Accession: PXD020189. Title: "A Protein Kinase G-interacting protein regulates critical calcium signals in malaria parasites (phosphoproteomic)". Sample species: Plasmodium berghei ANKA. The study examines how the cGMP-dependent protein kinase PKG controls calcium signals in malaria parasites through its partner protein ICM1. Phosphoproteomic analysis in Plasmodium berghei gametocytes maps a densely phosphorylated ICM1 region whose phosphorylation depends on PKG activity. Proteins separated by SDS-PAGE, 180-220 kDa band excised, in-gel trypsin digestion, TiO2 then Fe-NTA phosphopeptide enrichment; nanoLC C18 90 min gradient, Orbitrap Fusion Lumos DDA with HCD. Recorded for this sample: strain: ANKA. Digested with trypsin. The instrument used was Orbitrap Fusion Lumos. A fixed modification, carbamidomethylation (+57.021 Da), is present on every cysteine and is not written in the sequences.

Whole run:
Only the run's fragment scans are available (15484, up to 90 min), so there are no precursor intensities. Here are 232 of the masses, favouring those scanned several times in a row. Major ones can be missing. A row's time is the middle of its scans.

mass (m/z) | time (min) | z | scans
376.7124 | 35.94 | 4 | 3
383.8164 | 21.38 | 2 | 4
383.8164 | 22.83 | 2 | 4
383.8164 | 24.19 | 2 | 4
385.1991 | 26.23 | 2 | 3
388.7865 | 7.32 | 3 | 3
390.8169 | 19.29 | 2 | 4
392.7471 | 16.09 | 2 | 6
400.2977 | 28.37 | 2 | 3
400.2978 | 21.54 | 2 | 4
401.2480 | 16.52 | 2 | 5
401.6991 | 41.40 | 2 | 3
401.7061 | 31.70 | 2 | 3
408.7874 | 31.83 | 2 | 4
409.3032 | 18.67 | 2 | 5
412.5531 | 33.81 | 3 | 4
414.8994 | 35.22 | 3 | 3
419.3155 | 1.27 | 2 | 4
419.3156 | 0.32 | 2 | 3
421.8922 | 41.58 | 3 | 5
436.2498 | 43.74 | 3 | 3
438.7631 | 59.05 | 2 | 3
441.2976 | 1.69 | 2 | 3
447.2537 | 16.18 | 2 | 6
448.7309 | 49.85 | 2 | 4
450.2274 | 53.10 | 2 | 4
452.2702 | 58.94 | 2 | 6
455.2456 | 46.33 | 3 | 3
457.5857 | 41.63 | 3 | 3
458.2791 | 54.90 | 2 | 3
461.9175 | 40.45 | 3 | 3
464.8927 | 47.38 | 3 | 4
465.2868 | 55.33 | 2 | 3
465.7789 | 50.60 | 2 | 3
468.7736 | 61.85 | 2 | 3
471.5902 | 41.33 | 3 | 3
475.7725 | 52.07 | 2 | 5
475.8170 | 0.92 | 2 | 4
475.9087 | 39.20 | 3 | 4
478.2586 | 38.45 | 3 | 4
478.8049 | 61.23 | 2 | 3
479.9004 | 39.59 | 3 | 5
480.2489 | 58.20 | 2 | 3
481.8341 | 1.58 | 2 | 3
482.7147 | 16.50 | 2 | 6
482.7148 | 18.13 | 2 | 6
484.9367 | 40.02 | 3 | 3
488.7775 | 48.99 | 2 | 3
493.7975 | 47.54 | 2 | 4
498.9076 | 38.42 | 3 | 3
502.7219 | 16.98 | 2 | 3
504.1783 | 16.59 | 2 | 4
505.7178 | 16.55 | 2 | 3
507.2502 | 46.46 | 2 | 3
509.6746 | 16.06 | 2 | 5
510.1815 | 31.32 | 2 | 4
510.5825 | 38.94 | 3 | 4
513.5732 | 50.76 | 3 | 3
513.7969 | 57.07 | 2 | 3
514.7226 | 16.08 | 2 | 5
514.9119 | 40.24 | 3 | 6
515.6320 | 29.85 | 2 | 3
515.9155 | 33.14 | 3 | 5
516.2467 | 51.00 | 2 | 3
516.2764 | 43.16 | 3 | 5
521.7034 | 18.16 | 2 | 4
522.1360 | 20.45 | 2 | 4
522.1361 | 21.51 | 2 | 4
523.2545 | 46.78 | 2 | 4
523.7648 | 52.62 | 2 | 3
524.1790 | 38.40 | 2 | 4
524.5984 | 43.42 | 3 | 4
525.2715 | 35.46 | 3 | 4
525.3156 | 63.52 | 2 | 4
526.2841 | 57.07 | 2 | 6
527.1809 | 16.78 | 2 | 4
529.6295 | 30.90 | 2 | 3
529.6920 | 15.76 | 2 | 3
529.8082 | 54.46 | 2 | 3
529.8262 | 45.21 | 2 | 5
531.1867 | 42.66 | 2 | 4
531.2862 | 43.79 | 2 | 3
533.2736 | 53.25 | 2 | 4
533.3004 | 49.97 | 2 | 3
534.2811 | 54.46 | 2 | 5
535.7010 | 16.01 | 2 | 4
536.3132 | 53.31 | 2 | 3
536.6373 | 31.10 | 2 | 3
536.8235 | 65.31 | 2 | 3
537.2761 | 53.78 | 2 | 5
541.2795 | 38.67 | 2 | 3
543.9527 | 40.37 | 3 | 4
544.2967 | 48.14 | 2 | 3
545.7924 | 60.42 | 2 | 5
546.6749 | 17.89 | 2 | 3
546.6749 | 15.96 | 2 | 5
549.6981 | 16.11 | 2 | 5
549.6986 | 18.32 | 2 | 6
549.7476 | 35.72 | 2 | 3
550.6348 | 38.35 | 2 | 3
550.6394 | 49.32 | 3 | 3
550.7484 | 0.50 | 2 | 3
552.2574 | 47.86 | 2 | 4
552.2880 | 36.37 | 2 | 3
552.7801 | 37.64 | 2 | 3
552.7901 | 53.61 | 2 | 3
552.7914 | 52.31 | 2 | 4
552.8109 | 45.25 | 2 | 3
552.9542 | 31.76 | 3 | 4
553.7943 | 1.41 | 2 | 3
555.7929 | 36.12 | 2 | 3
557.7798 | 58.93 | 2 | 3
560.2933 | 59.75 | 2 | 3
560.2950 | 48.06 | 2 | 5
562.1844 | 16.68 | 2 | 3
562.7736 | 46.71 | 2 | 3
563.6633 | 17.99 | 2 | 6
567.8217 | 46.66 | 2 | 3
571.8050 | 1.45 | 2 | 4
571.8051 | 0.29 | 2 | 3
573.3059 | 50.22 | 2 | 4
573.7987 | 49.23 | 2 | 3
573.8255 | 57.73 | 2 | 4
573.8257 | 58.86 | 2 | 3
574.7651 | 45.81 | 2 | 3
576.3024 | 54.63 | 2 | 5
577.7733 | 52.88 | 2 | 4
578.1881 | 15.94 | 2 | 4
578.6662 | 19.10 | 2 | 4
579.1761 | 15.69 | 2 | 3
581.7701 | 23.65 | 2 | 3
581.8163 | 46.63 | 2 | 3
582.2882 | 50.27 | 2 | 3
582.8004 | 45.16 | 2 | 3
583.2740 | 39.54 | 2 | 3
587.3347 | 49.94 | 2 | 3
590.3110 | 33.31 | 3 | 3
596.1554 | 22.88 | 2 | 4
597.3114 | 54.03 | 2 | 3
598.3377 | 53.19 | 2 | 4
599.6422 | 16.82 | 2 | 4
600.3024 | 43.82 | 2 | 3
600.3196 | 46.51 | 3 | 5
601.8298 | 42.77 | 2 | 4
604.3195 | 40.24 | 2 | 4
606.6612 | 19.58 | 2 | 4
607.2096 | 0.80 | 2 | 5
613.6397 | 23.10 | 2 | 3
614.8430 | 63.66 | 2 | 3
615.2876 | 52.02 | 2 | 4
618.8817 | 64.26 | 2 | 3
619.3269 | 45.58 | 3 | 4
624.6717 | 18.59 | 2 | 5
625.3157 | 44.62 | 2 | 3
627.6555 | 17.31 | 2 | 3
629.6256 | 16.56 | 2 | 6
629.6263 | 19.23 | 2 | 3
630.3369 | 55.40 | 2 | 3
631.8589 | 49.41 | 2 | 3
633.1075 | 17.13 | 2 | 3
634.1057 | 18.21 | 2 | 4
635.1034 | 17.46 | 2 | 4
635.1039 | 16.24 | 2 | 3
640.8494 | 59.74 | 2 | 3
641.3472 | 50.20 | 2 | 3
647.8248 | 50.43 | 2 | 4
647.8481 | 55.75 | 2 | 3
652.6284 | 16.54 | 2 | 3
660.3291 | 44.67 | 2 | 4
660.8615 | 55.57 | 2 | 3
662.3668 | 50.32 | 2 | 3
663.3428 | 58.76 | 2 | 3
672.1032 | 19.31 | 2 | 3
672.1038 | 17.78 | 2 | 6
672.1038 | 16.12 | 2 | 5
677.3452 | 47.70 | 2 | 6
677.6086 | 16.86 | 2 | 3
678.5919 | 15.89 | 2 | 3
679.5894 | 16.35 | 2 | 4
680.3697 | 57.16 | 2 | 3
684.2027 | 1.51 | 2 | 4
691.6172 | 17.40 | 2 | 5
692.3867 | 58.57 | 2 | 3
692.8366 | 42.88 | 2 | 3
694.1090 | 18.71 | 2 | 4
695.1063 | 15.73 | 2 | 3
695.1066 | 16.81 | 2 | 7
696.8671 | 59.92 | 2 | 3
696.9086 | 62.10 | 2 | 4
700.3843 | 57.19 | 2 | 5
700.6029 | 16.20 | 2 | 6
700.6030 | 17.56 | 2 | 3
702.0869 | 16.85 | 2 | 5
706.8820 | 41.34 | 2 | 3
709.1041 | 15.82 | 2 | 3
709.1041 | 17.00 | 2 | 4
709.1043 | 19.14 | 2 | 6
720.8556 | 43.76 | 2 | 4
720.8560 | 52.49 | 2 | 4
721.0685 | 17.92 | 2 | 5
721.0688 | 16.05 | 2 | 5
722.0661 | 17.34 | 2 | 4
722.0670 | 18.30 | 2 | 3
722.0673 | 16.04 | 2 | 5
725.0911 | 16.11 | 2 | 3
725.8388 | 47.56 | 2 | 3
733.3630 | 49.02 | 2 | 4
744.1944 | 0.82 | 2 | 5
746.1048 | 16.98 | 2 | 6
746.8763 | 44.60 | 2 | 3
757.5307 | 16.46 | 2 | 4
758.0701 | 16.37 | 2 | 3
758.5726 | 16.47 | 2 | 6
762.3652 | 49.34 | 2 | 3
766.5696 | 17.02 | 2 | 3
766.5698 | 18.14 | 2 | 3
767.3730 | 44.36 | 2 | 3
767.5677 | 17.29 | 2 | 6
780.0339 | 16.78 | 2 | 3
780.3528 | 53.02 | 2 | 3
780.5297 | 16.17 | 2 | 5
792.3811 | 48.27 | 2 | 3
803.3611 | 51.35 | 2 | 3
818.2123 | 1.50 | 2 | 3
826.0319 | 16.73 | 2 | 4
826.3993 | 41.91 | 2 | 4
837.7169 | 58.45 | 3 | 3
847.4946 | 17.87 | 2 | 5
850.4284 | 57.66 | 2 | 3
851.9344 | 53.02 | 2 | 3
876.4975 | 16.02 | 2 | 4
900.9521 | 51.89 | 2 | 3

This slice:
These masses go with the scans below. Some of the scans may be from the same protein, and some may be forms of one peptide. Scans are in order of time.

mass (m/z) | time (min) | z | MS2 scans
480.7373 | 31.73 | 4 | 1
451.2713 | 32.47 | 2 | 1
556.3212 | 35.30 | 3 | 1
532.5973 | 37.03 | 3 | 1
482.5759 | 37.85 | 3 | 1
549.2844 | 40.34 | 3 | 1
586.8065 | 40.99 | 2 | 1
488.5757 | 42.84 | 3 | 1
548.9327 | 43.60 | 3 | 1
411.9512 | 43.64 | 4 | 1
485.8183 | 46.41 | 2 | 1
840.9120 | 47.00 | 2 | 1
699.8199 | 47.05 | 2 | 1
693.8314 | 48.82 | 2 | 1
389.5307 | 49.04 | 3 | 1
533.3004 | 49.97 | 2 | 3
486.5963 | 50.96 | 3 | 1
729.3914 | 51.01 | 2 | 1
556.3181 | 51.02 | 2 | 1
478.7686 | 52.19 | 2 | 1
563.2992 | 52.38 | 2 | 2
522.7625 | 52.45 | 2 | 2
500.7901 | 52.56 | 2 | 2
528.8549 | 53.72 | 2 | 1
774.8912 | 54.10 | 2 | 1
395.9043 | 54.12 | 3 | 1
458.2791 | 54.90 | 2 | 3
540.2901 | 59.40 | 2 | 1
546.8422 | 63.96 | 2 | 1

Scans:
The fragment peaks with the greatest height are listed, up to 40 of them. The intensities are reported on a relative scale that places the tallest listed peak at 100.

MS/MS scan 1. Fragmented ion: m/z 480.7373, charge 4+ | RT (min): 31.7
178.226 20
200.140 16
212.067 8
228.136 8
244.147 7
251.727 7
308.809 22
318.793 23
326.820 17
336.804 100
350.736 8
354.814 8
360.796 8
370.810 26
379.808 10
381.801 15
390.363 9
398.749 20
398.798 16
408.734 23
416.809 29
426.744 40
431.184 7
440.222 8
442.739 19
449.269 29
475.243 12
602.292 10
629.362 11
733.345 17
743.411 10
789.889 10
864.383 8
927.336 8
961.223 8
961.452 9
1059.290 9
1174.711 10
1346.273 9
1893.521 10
First choice: LNNIFDNKPHHDYHR (very likely)
Identified fragments:
- a2+, 200.140
- b2+, 228.136
- y3+, 475.243
- y9++, 602.292
- y11++, 733.345
- y12++, 789.889
- y6+, 864.383
- y7+, 961.452

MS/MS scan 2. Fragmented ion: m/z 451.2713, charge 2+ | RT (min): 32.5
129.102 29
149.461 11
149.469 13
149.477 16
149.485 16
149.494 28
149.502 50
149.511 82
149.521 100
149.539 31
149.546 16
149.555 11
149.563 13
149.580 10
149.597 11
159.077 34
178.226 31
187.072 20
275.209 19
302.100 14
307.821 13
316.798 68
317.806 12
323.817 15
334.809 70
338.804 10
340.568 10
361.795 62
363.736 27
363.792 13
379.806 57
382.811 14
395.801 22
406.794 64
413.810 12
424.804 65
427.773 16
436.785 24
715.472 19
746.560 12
First choice: DADIVIKK (very likely)
Identified fragments:
- y1-H2O+, 129.102
- a2+, 159.077
- b2+, 187.072
- y2+, 275.209
- b3+, 302.100
- y6+, 715.472

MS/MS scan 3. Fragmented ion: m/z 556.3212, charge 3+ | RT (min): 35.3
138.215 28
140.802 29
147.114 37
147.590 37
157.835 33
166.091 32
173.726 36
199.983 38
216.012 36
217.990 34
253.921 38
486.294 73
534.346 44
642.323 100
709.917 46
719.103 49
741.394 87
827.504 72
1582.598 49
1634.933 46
First choice: RIEENVVVNKPIEK (very likely)
Identified fragments:
- y1+, 147.114
- y4+, 486.294
- b5+, 642.323
- b6+, 741.394
- y7+, 827.504

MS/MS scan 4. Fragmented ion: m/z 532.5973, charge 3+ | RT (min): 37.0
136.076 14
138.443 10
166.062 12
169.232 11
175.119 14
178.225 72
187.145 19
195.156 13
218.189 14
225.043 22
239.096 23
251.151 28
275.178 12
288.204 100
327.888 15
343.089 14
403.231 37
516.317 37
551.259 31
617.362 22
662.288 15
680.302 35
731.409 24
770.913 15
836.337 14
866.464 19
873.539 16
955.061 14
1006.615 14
First choice: IHNDAEANNTIDLR (near certain)
Identified fragments:
- y1+, 175.119
- b2+, 251.151
- y2+, 288.204
- y3+, 403.231
- y4+, 516.317
- b5+, 551.259
- y5+, 617.362
- b6-H2O+, 662.288
- b6+, 680.302
- y6+, 731.409

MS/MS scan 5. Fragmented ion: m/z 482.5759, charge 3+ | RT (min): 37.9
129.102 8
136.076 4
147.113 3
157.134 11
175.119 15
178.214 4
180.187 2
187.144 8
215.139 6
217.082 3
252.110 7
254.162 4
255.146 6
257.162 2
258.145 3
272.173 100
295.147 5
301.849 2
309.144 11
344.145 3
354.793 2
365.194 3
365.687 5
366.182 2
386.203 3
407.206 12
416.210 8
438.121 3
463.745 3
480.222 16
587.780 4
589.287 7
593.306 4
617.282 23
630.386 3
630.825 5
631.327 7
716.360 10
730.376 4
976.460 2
First choice: HNIDHITIDDPR (near certain)
Identified fragments:
- y1+, 175.119
- int IT-CO, 187.144
- int IT, 215.139
- b2+, 252.110
- y2-H2O+, 254.162
- y2-NH3+, 255.146
- y2+, 272.173
- b5++, 309.144
- int IDD, 344.145
- b3+, 365.194
- b6++, 365.687
- b7-H2O++, 407.206
- b7++, 416.210
- b8-H2O++, 463.745
- b4+, 480.222
- b10++, 587.780
- a5+, 589.287
- b5+, 617.282
- y6+, 716.360

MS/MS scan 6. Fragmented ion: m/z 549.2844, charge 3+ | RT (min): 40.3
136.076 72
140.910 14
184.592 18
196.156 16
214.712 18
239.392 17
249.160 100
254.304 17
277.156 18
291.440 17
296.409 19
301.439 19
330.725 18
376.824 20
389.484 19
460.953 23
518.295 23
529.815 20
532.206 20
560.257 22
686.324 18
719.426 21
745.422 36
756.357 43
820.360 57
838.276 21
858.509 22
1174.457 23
First choice: NQESESLINIKNEK (very likely)
Identified fragments:
- y4+, 518.295
- y9++, 529.815
- y6+, 745.422
- y7+, 858.509

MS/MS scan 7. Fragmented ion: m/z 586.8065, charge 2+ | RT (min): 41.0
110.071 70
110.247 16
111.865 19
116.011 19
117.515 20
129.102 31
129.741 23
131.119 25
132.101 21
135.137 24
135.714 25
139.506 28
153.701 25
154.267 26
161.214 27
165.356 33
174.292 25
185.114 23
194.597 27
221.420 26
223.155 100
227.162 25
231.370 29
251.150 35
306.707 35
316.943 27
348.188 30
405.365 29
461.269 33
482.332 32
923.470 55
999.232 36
First choice: HINAFELSNK (very likely)
Identified fragments:
- imm. H, 110.071
- y1-H2O+, 129.102
- a2+, 223.155
- b2+, 251.150
- y3+, 348.188
- y4+, 461.269

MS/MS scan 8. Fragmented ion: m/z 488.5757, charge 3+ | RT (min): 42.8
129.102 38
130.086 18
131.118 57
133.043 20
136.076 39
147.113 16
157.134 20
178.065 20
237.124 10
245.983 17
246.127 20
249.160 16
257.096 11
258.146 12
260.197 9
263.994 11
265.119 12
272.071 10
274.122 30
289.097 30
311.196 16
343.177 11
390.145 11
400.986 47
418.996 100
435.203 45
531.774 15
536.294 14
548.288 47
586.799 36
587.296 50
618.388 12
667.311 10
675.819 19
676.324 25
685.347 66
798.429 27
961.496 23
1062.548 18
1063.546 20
First choice: LCQTYIHLCQK (near certain)
Identified fragments:
- y1-H2O+, 129.102
- y1-NH3+, 130.086
- imm. C(cam), 133.043
- imm. Y, 136.076
- y1+, 147.113
- int TY-CO, 237.124
- a2+, 246.127
- y2-NH3+, 258.146
- int TY, 265.119
- b2+, 274.122
- int CQ, 289.097
- y5++, 343.177
- int CQT, 390.145
- y3+, 435.203
- y8++, 531.774
- y4+, 548.288
- y9-H2O++, 586.799
- y9-NH3++, 587.296
- y10-NH3++, 667.311
- y10++, 675.819
- y10++ M+1, 676.324
- y5+, 685.347
- y6+, 798.429
- y7+, 961.496
- y8+, 1062.548
- y8+ M+1, 1063.546

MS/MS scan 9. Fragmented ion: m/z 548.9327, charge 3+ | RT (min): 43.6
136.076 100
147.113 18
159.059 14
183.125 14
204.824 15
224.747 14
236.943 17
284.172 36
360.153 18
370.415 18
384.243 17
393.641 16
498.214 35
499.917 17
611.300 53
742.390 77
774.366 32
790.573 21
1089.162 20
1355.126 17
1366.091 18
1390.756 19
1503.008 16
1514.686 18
First choice: VHNM(+15.99)IYEPFDVHK (near certain)
Identified fragments:
- imm. Y, 136.076
- y1+, 147.113
- y2+, 284.172
- b4+, 498.214
- b5+, 611.300
- y6+, 742.390
- b6+, 774.366

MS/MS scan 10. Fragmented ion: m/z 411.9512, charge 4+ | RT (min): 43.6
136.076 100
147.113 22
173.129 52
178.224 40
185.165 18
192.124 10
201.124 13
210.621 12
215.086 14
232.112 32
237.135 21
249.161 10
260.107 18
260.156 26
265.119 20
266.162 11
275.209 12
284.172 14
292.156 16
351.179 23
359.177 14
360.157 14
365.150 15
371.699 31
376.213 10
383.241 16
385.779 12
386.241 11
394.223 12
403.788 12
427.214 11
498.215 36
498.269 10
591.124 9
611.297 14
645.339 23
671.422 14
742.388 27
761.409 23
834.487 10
Same neutral mass as scan 9, at another charge and at about the same time. Recurring here: scan 9's b4+, b5+, y1+, y2+ and y6+.
First choice: VHNM(+15.99)IYEPFDVHK (near certain)
Identified fragments:
- imm. Y, 136.076
- y1+, 147.113
- y3++, 192.124
- b2+, 237.135
- y2-H2O+, 266.162
- y2+, 284.172
- b3+, 351.179
- int PFD, 360.157
- y6++, 371.699
- y3+, 383.241
- y7-H2O++, 427.214
- b4+, 498.215
- y4+, 498.269
- b5+, 611.297
- y5+, 645.339
- y6+, 742.388

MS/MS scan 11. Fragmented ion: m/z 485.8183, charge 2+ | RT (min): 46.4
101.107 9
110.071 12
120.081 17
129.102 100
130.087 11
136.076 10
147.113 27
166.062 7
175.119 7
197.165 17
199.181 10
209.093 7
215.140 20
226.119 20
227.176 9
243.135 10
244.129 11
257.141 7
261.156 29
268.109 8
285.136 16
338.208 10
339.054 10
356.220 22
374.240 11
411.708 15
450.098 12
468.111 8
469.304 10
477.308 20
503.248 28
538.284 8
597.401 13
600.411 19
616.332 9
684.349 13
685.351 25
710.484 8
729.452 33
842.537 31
First choice: KLEILLNK (near certain)
Identified fragments:
- a1+, 101.107
- y1-H2O+, 129.102
- y1-NH3+, 130.087
- y1+, 147.113
- y2-NH3+, 244.129
- y2+, 261.156
- int LEI-H2O, 338.208
- int LEI, 356.220
- y3+, 374.240
- int LEIL, 469.304
- parent-NH3++, 477.308
- b5+, 597.401
- y5+, 600.411
- b6+, 710.484
- y6+, 729.452
- y7+, 842.537

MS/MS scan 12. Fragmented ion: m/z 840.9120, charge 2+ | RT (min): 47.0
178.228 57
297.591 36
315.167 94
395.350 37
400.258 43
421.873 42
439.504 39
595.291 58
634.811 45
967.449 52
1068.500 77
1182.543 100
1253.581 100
First choice: SGIGIANTSADVGNYNK (very likely)
Identified fragments:
- b4+, 315.167
- y5+, 595.291
- y9+, 967.449
- y10+, 1068.500
- y11+, 1182.543
- y12+, 1253.581

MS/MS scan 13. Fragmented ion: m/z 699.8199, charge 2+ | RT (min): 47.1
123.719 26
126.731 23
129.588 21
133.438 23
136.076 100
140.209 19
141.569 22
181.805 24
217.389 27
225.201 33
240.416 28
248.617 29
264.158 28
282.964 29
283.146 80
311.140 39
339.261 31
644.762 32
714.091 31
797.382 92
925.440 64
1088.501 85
First choice: YFYQSGYSVER (very likely)
Identified fragments:
- imm. Y, 136.076
- a2+, 283.146
- b2+, 311.140
- y7+, 797.382
- y8+, 925.440
- y9+, 1088.501

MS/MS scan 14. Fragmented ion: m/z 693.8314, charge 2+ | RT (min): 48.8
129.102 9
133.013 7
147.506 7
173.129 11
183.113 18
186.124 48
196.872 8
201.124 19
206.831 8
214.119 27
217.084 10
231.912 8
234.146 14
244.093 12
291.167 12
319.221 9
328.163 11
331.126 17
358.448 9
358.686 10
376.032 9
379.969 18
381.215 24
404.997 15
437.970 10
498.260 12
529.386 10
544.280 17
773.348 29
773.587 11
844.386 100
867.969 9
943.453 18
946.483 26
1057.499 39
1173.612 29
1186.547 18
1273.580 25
First choice: LSENVANDYFSK (near certain)
Identified fragments:
- y1-H2O+, 129.102
- a2+, 173.129
- b2-H2O+, 183.113
- int NV-CO, 186.124
- b2+, 201.124
- int NV, 214.119
- int SE, 217.084
- y2+, 234.146
- int EN, 244.093
- int SEN, 331.126
- y3+, 381.215
- y4+, 544.280
- y6+, 773.348
- y7+, 844.386
- y8+, 943.453
- y9+, 1057.499
- y10+, 1186.547
- y11+, 1273.580

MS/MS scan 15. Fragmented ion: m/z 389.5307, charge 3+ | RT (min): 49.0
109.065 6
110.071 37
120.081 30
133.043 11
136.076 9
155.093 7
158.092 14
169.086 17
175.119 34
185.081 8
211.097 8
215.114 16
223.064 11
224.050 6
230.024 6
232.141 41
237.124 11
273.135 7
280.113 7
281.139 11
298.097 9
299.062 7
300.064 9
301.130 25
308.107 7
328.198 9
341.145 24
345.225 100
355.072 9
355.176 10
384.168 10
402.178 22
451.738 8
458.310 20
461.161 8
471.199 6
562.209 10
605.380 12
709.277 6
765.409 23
First choice: TYHCFLLGR (near certain)
Identified fragments:
- imm. H, 110.071
- imm. F, 120.081
- imm. C(cam), 133.043
- imm. Y, 136.076
- y1-NH3+, 158.092
- y1+, 175.119
- y2-NH3+, 215.114
- y2+, 232.141
- a2+, 237.124
- int YH-CO, 273.135
- int CF-CO, 280.113
- int HC, 298.097
- int YH, 301.130
- int CF, 308.107
- y3-NH3+, 328.198
- y3+, 345.225
- b3-H2O+, 384.168
- b3+, 402.178
- y7++, 451.738
- y4+, 458.310
- int YHC, 461.161
- b4+, 562.209
- y5+, 605.380
- b5+, 709.277
- y6+, 765.409

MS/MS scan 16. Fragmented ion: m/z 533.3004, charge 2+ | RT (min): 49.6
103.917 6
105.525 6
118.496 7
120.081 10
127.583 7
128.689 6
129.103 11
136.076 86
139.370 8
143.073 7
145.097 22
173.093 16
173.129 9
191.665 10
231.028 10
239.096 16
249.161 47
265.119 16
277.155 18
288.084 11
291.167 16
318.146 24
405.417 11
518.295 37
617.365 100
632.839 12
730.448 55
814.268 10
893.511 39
First choice: ATYIVNLGSK (near certain)
Identified fragments:
- y1-H2O+, 129.103
- imm. Y, 136.076
- a2+, 145.097
- b2+, 173.093
- int YI-CO, 249.161
- int TY, 265.119
- int YI, 277.155
- y3+, 291.167
- b3-H2O+, 318.146
- y5+, 518.295
- y6+, 617.365
- y7+, 730.448
- y8+, 893.511

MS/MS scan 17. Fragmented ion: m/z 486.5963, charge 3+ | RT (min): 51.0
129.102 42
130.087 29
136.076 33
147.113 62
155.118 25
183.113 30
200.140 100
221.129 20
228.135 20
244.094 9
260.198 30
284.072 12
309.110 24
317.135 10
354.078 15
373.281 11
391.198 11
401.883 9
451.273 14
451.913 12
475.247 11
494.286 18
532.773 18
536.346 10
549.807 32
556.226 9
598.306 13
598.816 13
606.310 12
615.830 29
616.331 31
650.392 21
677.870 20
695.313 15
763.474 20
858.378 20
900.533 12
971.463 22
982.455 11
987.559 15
First choice: NLDQSHLNYLIK (near certain)
Identified fragments:
- y1-H2O+, 129.102
- y1-NH3+, 130.087
- imm. Y, 136.076
- y1+, 147.113
- a2+, 200.140
- b2+, 228.135
- int DQ, 244.094
- y2+, 260.198
- y3+, 373.281
- int LNY, 391.198
- y8++, 494.286
- y4+, 536.346
- y9-NH3++, 549.807
- y10++, 615.830
- y10++ M+1, 616.331
- y5+, 650.392
- b6+, 695.313
- y6+, 763.474
- y7+, 900.533
- y8+, 987.559

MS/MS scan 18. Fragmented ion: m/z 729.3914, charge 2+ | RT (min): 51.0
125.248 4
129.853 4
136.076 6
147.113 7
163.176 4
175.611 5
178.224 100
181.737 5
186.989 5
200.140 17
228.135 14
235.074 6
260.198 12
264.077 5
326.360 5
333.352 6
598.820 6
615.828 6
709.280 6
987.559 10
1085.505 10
The same neutral mass as scan 17, in a different charge state and at about the same time. Recurring here: scan 17's b2+, y1+, y2+, y8+ and y10++.
First choice: NLDQSHLNYLIK (very likely)
Identified fragments:
- imm. Y, 136.076
- y1+, 147.113
- a2+, 200.140
- b2+, 228.135
- y2+, 260.198
- y10++, 615.828
- y8+, 987.559
- b9+, 1085.505

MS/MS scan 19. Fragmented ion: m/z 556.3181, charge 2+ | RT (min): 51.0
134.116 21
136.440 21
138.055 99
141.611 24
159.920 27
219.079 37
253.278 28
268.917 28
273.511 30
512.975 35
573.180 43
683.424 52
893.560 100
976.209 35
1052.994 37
First choice: AM(+15.99)PLLAPINR (toss-up)
Identified fragments:
- b2+, 219.079
- y6+, 683.424
- y8+, 893.560

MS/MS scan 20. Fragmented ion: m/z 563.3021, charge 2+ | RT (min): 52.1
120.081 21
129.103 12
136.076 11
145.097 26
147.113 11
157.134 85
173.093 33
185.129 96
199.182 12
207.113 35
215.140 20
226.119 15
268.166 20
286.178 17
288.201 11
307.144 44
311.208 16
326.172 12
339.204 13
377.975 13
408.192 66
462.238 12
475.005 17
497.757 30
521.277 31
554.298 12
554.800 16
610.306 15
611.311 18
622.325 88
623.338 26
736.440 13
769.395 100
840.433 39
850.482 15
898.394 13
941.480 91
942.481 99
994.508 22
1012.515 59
First choice: IATAFTLTCK (near certain)
Identified fragments:
- imm. F, 120.081
- y1-H2O+, 129.103
- int AT-CO, 145.097
- y1+, 147.113
- a2+, 157.134
- int AT, 173.093
- b2+, 185.129
- int TL, 215.140
- b3-H2O+, 268.166
- b3+, 286.178
- y2+, 307.144
- b4-H2O+, 339.204
- y3+, 408.192
- y8-H2O++, 462.238
- y9-H2O++, 497.757
- y4+, 521.277
- parent-H2O++, 554.298
- parent-H2O++ M+1, 554.800
- y5+, 622.325
- y6+, 769.395
- y7+, 840.433
- y8+, 941.480
- y8+ M+1, 942.481
- y9-H2O+, 994.508
- y9+, 1012.515

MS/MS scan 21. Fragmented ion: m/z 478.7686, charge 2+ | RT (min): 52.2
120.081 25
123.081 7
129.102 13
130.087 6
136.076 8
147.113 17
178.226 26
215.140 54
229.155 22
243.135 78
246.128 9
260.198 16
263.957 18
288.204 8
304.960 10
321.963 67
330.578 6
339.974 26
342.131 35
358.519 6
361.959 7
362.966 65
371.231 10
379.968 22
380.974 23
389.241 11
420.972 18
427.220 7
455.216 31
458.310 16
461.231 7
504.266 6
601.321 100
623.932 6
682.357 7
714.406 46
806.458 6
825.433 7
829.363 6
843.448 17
First choice: IEIPDEIK (near certain)
Identified fragments:
- y1-H2O+, 129.102
- y1-NH3+, 130.087
- y1+, 147.113
- a2+, 215.140
- b2+, 243.135
- y2+, 260.198
- int PDE, 342.131
- y3-H2O+, 371.231
- y3+, 389.241
- int EIPD, 455.216
- y4+, 504.266
- y5+, 601.321
- y6+, 714.406
- y7-H2O+, 825.433
- y7+, 843.448

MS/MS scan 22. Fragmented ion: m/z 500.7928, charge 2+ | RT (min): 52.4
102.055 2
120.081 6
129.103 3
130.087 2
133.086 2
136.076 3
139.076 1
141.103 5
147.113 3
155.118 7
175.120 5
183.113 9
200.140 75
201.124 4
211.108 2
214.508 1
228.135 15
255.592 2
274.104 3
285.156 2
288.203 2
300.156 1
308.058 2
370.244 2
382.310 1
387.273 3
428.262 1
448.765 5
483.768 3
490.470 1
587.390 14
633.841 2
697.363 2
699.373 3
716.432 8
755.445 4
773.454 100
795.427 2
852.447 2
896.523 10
First choice: NIGESLVLR (near certain)
Identified fragments:
- imm. E, 102.055
- y1+, 175.120
- int SL-H2O, 183.113
- a2+, 200.140
- int SL, 201.124
- b2-NH3+, 211.108
- b2+, 228.135
- int GES, 274.104
- b3+, 285.156
- y2+, 288.203
- int IGE, 300.156
- y3-NH3+, 370.244
- y3+, 387.273
- y5+, 587.390
- y6+, 716.432
- y7-H2O+, 755.445
- y7+, 773.454

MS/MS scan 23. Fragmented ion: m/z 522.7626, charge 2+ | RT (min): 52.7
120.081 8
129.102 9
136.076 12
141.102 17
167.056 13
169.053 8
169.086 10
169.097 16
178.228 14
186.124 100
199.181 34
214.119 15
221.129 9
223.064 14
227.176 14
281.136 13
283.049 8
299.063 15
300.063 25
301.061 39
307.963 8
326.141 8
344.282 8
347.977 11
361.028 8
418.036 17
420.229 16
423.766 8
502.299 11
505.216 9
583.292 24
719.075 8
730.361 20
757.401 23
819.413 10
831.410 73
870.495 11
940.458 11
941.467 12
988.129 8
First choice: NVTFYCLK (near certain)
Identified fragments:
- imm. F, 120.081
- y1-H2O+, 129.102
- imm. Y, 136.076
- a2+, 186.124
- b2+, 214.119
- y3+, 420.229
- y4+, 583.292
- y5+, 730.361
- y6+, 831.410

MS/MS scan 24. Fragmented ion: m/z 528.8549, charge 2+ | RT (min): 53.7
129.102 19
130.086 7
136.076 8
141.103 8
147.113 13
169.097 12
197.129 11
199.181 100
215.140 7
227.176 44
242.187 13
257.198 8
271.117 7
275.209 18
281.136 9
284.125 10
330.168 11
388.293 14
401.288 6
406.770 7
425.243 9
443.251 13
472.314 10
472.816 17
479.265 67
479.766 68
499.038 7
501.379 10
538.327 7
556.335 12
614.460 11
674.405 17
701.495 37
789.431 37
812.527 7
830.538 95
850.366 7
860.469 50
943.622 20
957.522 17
First choice: LLESLILKK (near certain)
Identified fragments:
- y1-H2O+, 129.102
- y1-NH3+, 130.086
- y1+, 147.113
- a2+, 199.181
- b2+, 227.176
- int LK, 242.187
- y2-H2O+, 257.198
- y2+, 275.209
- int LES, 330.168
- y3+, 388.293
- y7-H2O++, 406.770
- b4-H2O+, 425.243
- b4+, 443.251
- y8++, 472.314
- y4+, 501.379
- b5-H2O+, 538.327
- b5+, 556.335
- y5+, 614.460
- y6+, 701.495
- y7-H2O+, 812.527
- y7+, 830.538
- y8+, 943.622

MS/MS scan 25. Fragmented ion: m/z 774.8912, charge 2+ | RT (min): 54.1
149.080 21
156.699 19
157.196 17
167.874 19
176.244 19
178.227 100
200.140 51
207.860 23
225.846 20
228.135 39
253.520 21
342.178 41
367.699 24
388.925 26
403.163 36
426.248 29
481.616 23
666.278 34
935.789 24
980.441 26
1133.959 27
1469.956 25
First choice: NINIINTVDQM(+15.99)EK isolated at M+1 (very likely)
Identified fragments:
- a2+, 200.140
- b2+, 228.135
- b3+, 342.178
- y5+, 666.278
- y8+, 980.441

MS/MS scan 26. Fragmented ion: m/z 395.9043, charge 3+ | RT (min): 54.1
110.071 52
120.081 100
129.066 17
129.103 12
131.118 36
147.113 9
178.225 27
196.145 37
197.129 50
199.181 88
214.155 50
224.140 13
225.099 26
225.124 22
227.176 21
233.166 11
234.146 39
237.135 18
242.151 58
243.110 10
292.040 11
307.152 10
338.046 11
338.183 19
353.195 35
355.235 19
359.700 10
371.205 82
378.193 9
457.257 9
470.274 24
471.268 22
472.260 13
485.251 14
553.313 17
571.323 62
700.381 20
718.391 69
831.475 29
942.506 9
First choice: ILQIFTVHSK (near certain)
Identified fragments:
- imm. H, 110.071
- imm. F, 120.081
- y1-H2O+, 129.103
- y1+, 147.113
- a2+, 199.181
- int LQ-CO, 214.155
- int HS, 225.099
- b2+, 227.176
- y2+, 234.146
- int VH, 237.135
- int LQ, 242.151
- int TVH, 338.183
- y3-H2O+, 353.195
- b3+, 355.235
- y6++, 359.700
- y3+, 371.205
- y4+, 470.274
- y8-H2O++, 471.268
- int FTVH, 485.251
- y5-H2O+, 553.313
- y5+, 571.323
- y6-H2O+, 700.381
- y6+, 718.391
- y7+, 831.475
- y8-NH3+, 942.506

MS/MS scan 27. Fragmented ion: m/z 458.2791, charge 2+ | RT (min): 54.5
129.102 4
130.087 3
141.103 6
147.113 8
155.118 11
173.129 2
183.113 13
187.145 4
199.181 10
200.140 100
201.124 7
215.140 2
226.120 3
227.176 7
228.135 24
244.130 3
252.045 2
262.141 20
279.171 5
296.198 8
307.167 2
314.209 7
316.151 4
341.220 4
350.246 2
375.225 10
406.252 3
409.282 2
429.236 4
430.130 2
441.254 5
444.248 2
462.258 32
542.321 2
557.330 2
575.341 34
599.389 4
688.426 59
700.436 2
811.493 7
First choice: NIIISLDK (near certain)
Identified fragments:
- y1-H2O+, 129.102
- y1-NH3+, 130.087
- y1+, 147.113
- int IS-CO, 173.129
- int IS-H2O, 183.113
- int II-CO, 199.181
- a2+, 200.140
- int IS, 201.124
- int II, 227.176
- b2+, 228.135
- y2-H2O+, 244.130
- y2+, 262.141
- y5-H2O++, 279.171
- int IIS-H2O, 296.198
- int IIS, 314.209
- int SLD, 316.151
- b3+, 341.220
- y3+, 375.225
- int ISLD, 429.236
- y4-H2O+, 444.248
- y4+, 462.258
- y5-H2O+, 557.330
- y5+, 575.341
- y6+, 688.426

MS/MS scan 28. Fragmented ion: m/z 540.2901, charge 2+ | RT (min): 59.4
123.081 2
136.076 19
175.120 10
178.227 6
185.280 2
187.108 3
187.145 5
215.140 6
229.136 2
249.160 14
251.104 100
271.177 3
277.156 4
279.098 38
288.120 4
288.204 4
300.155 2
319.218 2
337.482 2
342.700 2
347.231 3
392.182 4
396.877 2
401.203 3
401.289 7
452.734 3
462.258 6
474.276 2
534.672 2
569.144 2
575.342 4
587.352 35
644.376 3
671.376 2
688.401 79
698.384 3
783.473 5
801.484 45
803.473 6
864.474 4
First choice: DYLTGELIR (near certain)
Identified fragments:
- imm. Y, 136.076
- y1+, 175.120
- int LT-CO, 187.145
- int LT, 215.140
- int YL-CO, 249.160
- a2+, 251.104
- y2-NH3+, 271.177
- int YL, 277.156
- b2+, 279.098
- int TGE, 288.120
- y2+, 288.204
- int GEL, 300.155
- b3+, 392.182
- int LTGE, 401.203
- y3+, 401.289
- y5+, 587.352
- y6-NH3+, 671.376
- y6+, 688.401
- y7-H2O+, 783.473
- y7+, 801.484

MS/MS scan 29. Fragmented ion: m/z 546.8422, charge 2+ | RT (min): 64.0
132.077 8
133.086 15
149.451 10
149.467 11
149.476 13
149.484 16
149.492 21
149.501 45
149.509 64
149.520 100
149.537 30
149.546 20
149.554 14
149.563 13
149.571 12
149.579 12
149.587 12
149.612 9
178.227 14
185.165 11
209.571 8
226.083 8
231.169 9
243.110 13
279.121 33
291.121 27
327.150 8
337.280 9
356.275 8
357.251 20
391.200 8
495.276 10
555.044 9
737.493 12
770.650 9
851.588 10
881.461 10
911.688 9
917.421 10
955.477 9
First choice: NQIGIPIPIK (very likely)
Identified fragments:
- b2-NH3+, 226.083
- b2+, 243.110
- y3+, 357.251
- y7+, 737.493

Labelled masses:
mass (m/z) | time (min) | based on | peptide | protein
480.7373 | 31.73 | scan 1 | LNNIFDNKPHHDYHR | TOG domain-containing protein (A0A509AS96)
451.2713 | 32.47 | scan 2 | DADIVIKK | isoleucine--tRNA ligase (A0A509AT55)
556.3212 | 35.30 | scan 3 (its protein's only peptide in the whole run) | RIEENVVVNKPIEK | Uncharacterized protein (A0A509ANX3) (rests on one peptide)
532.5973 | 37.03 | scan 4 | IHNDAEANNTIDLR | Uncharacterized protein (A0A509AGW1)
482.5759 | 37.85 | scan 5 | HNIDHITIDDPR | isoleucine--tRNA ligase (A0A509AT55)
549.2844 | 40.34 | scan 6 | NQESESLINIKNEK | RhopH2
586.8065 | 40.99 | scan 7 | HINAFELSNK | isoleucine--tRNA ligase (A0A509AT55)
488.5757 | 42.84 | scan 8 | LCQTYIHLCQK | RhopH2
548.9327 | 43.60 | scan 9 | VHNM(+15.99)IYEPFDVHK | RhopH2
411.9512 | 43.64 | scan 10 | VHNM(+15.99)IYEPFDVHK | RhopH2
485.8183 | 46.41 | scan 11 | KLEILLNK | TOG domain-containing protein (A0A509AS96)
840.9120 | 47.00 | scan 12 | SGIGIANTSADVGNYNK | Uncharacterized protein (A0A509AGW1)
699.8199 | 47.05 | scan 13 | YFYQSGYSVER | isoleucine--tRNA ligase (A0A509AT55)
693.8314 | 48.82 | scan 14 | LSENVANDYFSK | RhopH2
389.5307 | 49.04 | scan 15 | TYHCFLLGR | RhopH2
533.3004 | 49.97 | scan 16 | ATYIVNLGSK | Uncharacterized protein (A0A509AGW1)
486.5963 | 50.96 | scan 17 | NLDQSHLNYLIK | TOG domain-containing protein (A0A509AS96)
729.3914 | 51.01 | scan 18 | NLDQSHLNYLIK | TOG domain-containing protein (A0A509AS96)
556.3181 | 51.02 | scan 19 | AM(+15.99)PLLAPINR (uncertain) | RhopH2, if the peptide is right
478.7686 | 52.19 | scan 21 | IEIPDEIK | RhopH2
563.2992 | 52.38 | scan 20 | IATAFTLTCK | RhopH2
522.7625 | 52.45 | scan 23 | NVTFYCLK | TOG domain-containing protein (A0A509AS96)
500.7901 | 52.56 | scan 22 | NIGESLVLR | RhopH2
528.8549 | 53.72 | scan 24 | LLESLILKK | RhopH2
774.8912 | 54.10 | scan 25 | NINIINTVDQM(+15.99)EK isolated at M+1 | isoleucine--tRNA ligase (A0A509AT55)
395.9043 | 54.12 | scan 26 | ILQIFTVHSK | TOG domain-containing protein (A0A509AS96)
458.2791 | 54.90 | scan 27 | NIIISLDK | RhopH2
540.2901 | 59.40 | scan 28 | DYLTGELIR | RhopH2
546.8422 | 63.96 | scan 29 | NQIGIPIPIK | TOG domain-containing protein (A0A509AS96)

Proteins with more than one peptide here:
- Scans 1, 11, 17, 18, 23, 26 and 29: 6 peptides of TOG domain-containing protein (PBANKA_1337500, A0A509AS96). These scans cover residues 1600-1611, 1791-1800, 1803-1810, 2445-2452, 3158-3172 and 3183-3192 of its 3198 residues.
- Scans 2, 5, 7, 13 and 25: 5 peptides of isoleucine--tRNA ligase (PBANKA_1347700, A0A509AT55). These scans cover residues 108-117, 155-165, 544-551, 674-685 and 1239-1251 of its 1275 residues.
- Scans 4, 12 and 16: 3 peptides of Uncharacterized protein (PBANKA_0519900, A0A509AGW1). These scans cover residues 149-165, 173-182 and 863-876 of its 1591 residues.
- Scans 6, 8, 9, 10, 14, 15, 20, 21, 22, 24, 27 and 28: 11 peptides of High molecular weight rhoptry protein 2 (RhopH2, A0A509AKZ5). These scans cover residues 120-127, 156-164, 205-229, 467-478, 881-903, 921-929, 934-942, 1107-1114 and 1248-1256 of its 1354 residues. Scan 19 may belong here too.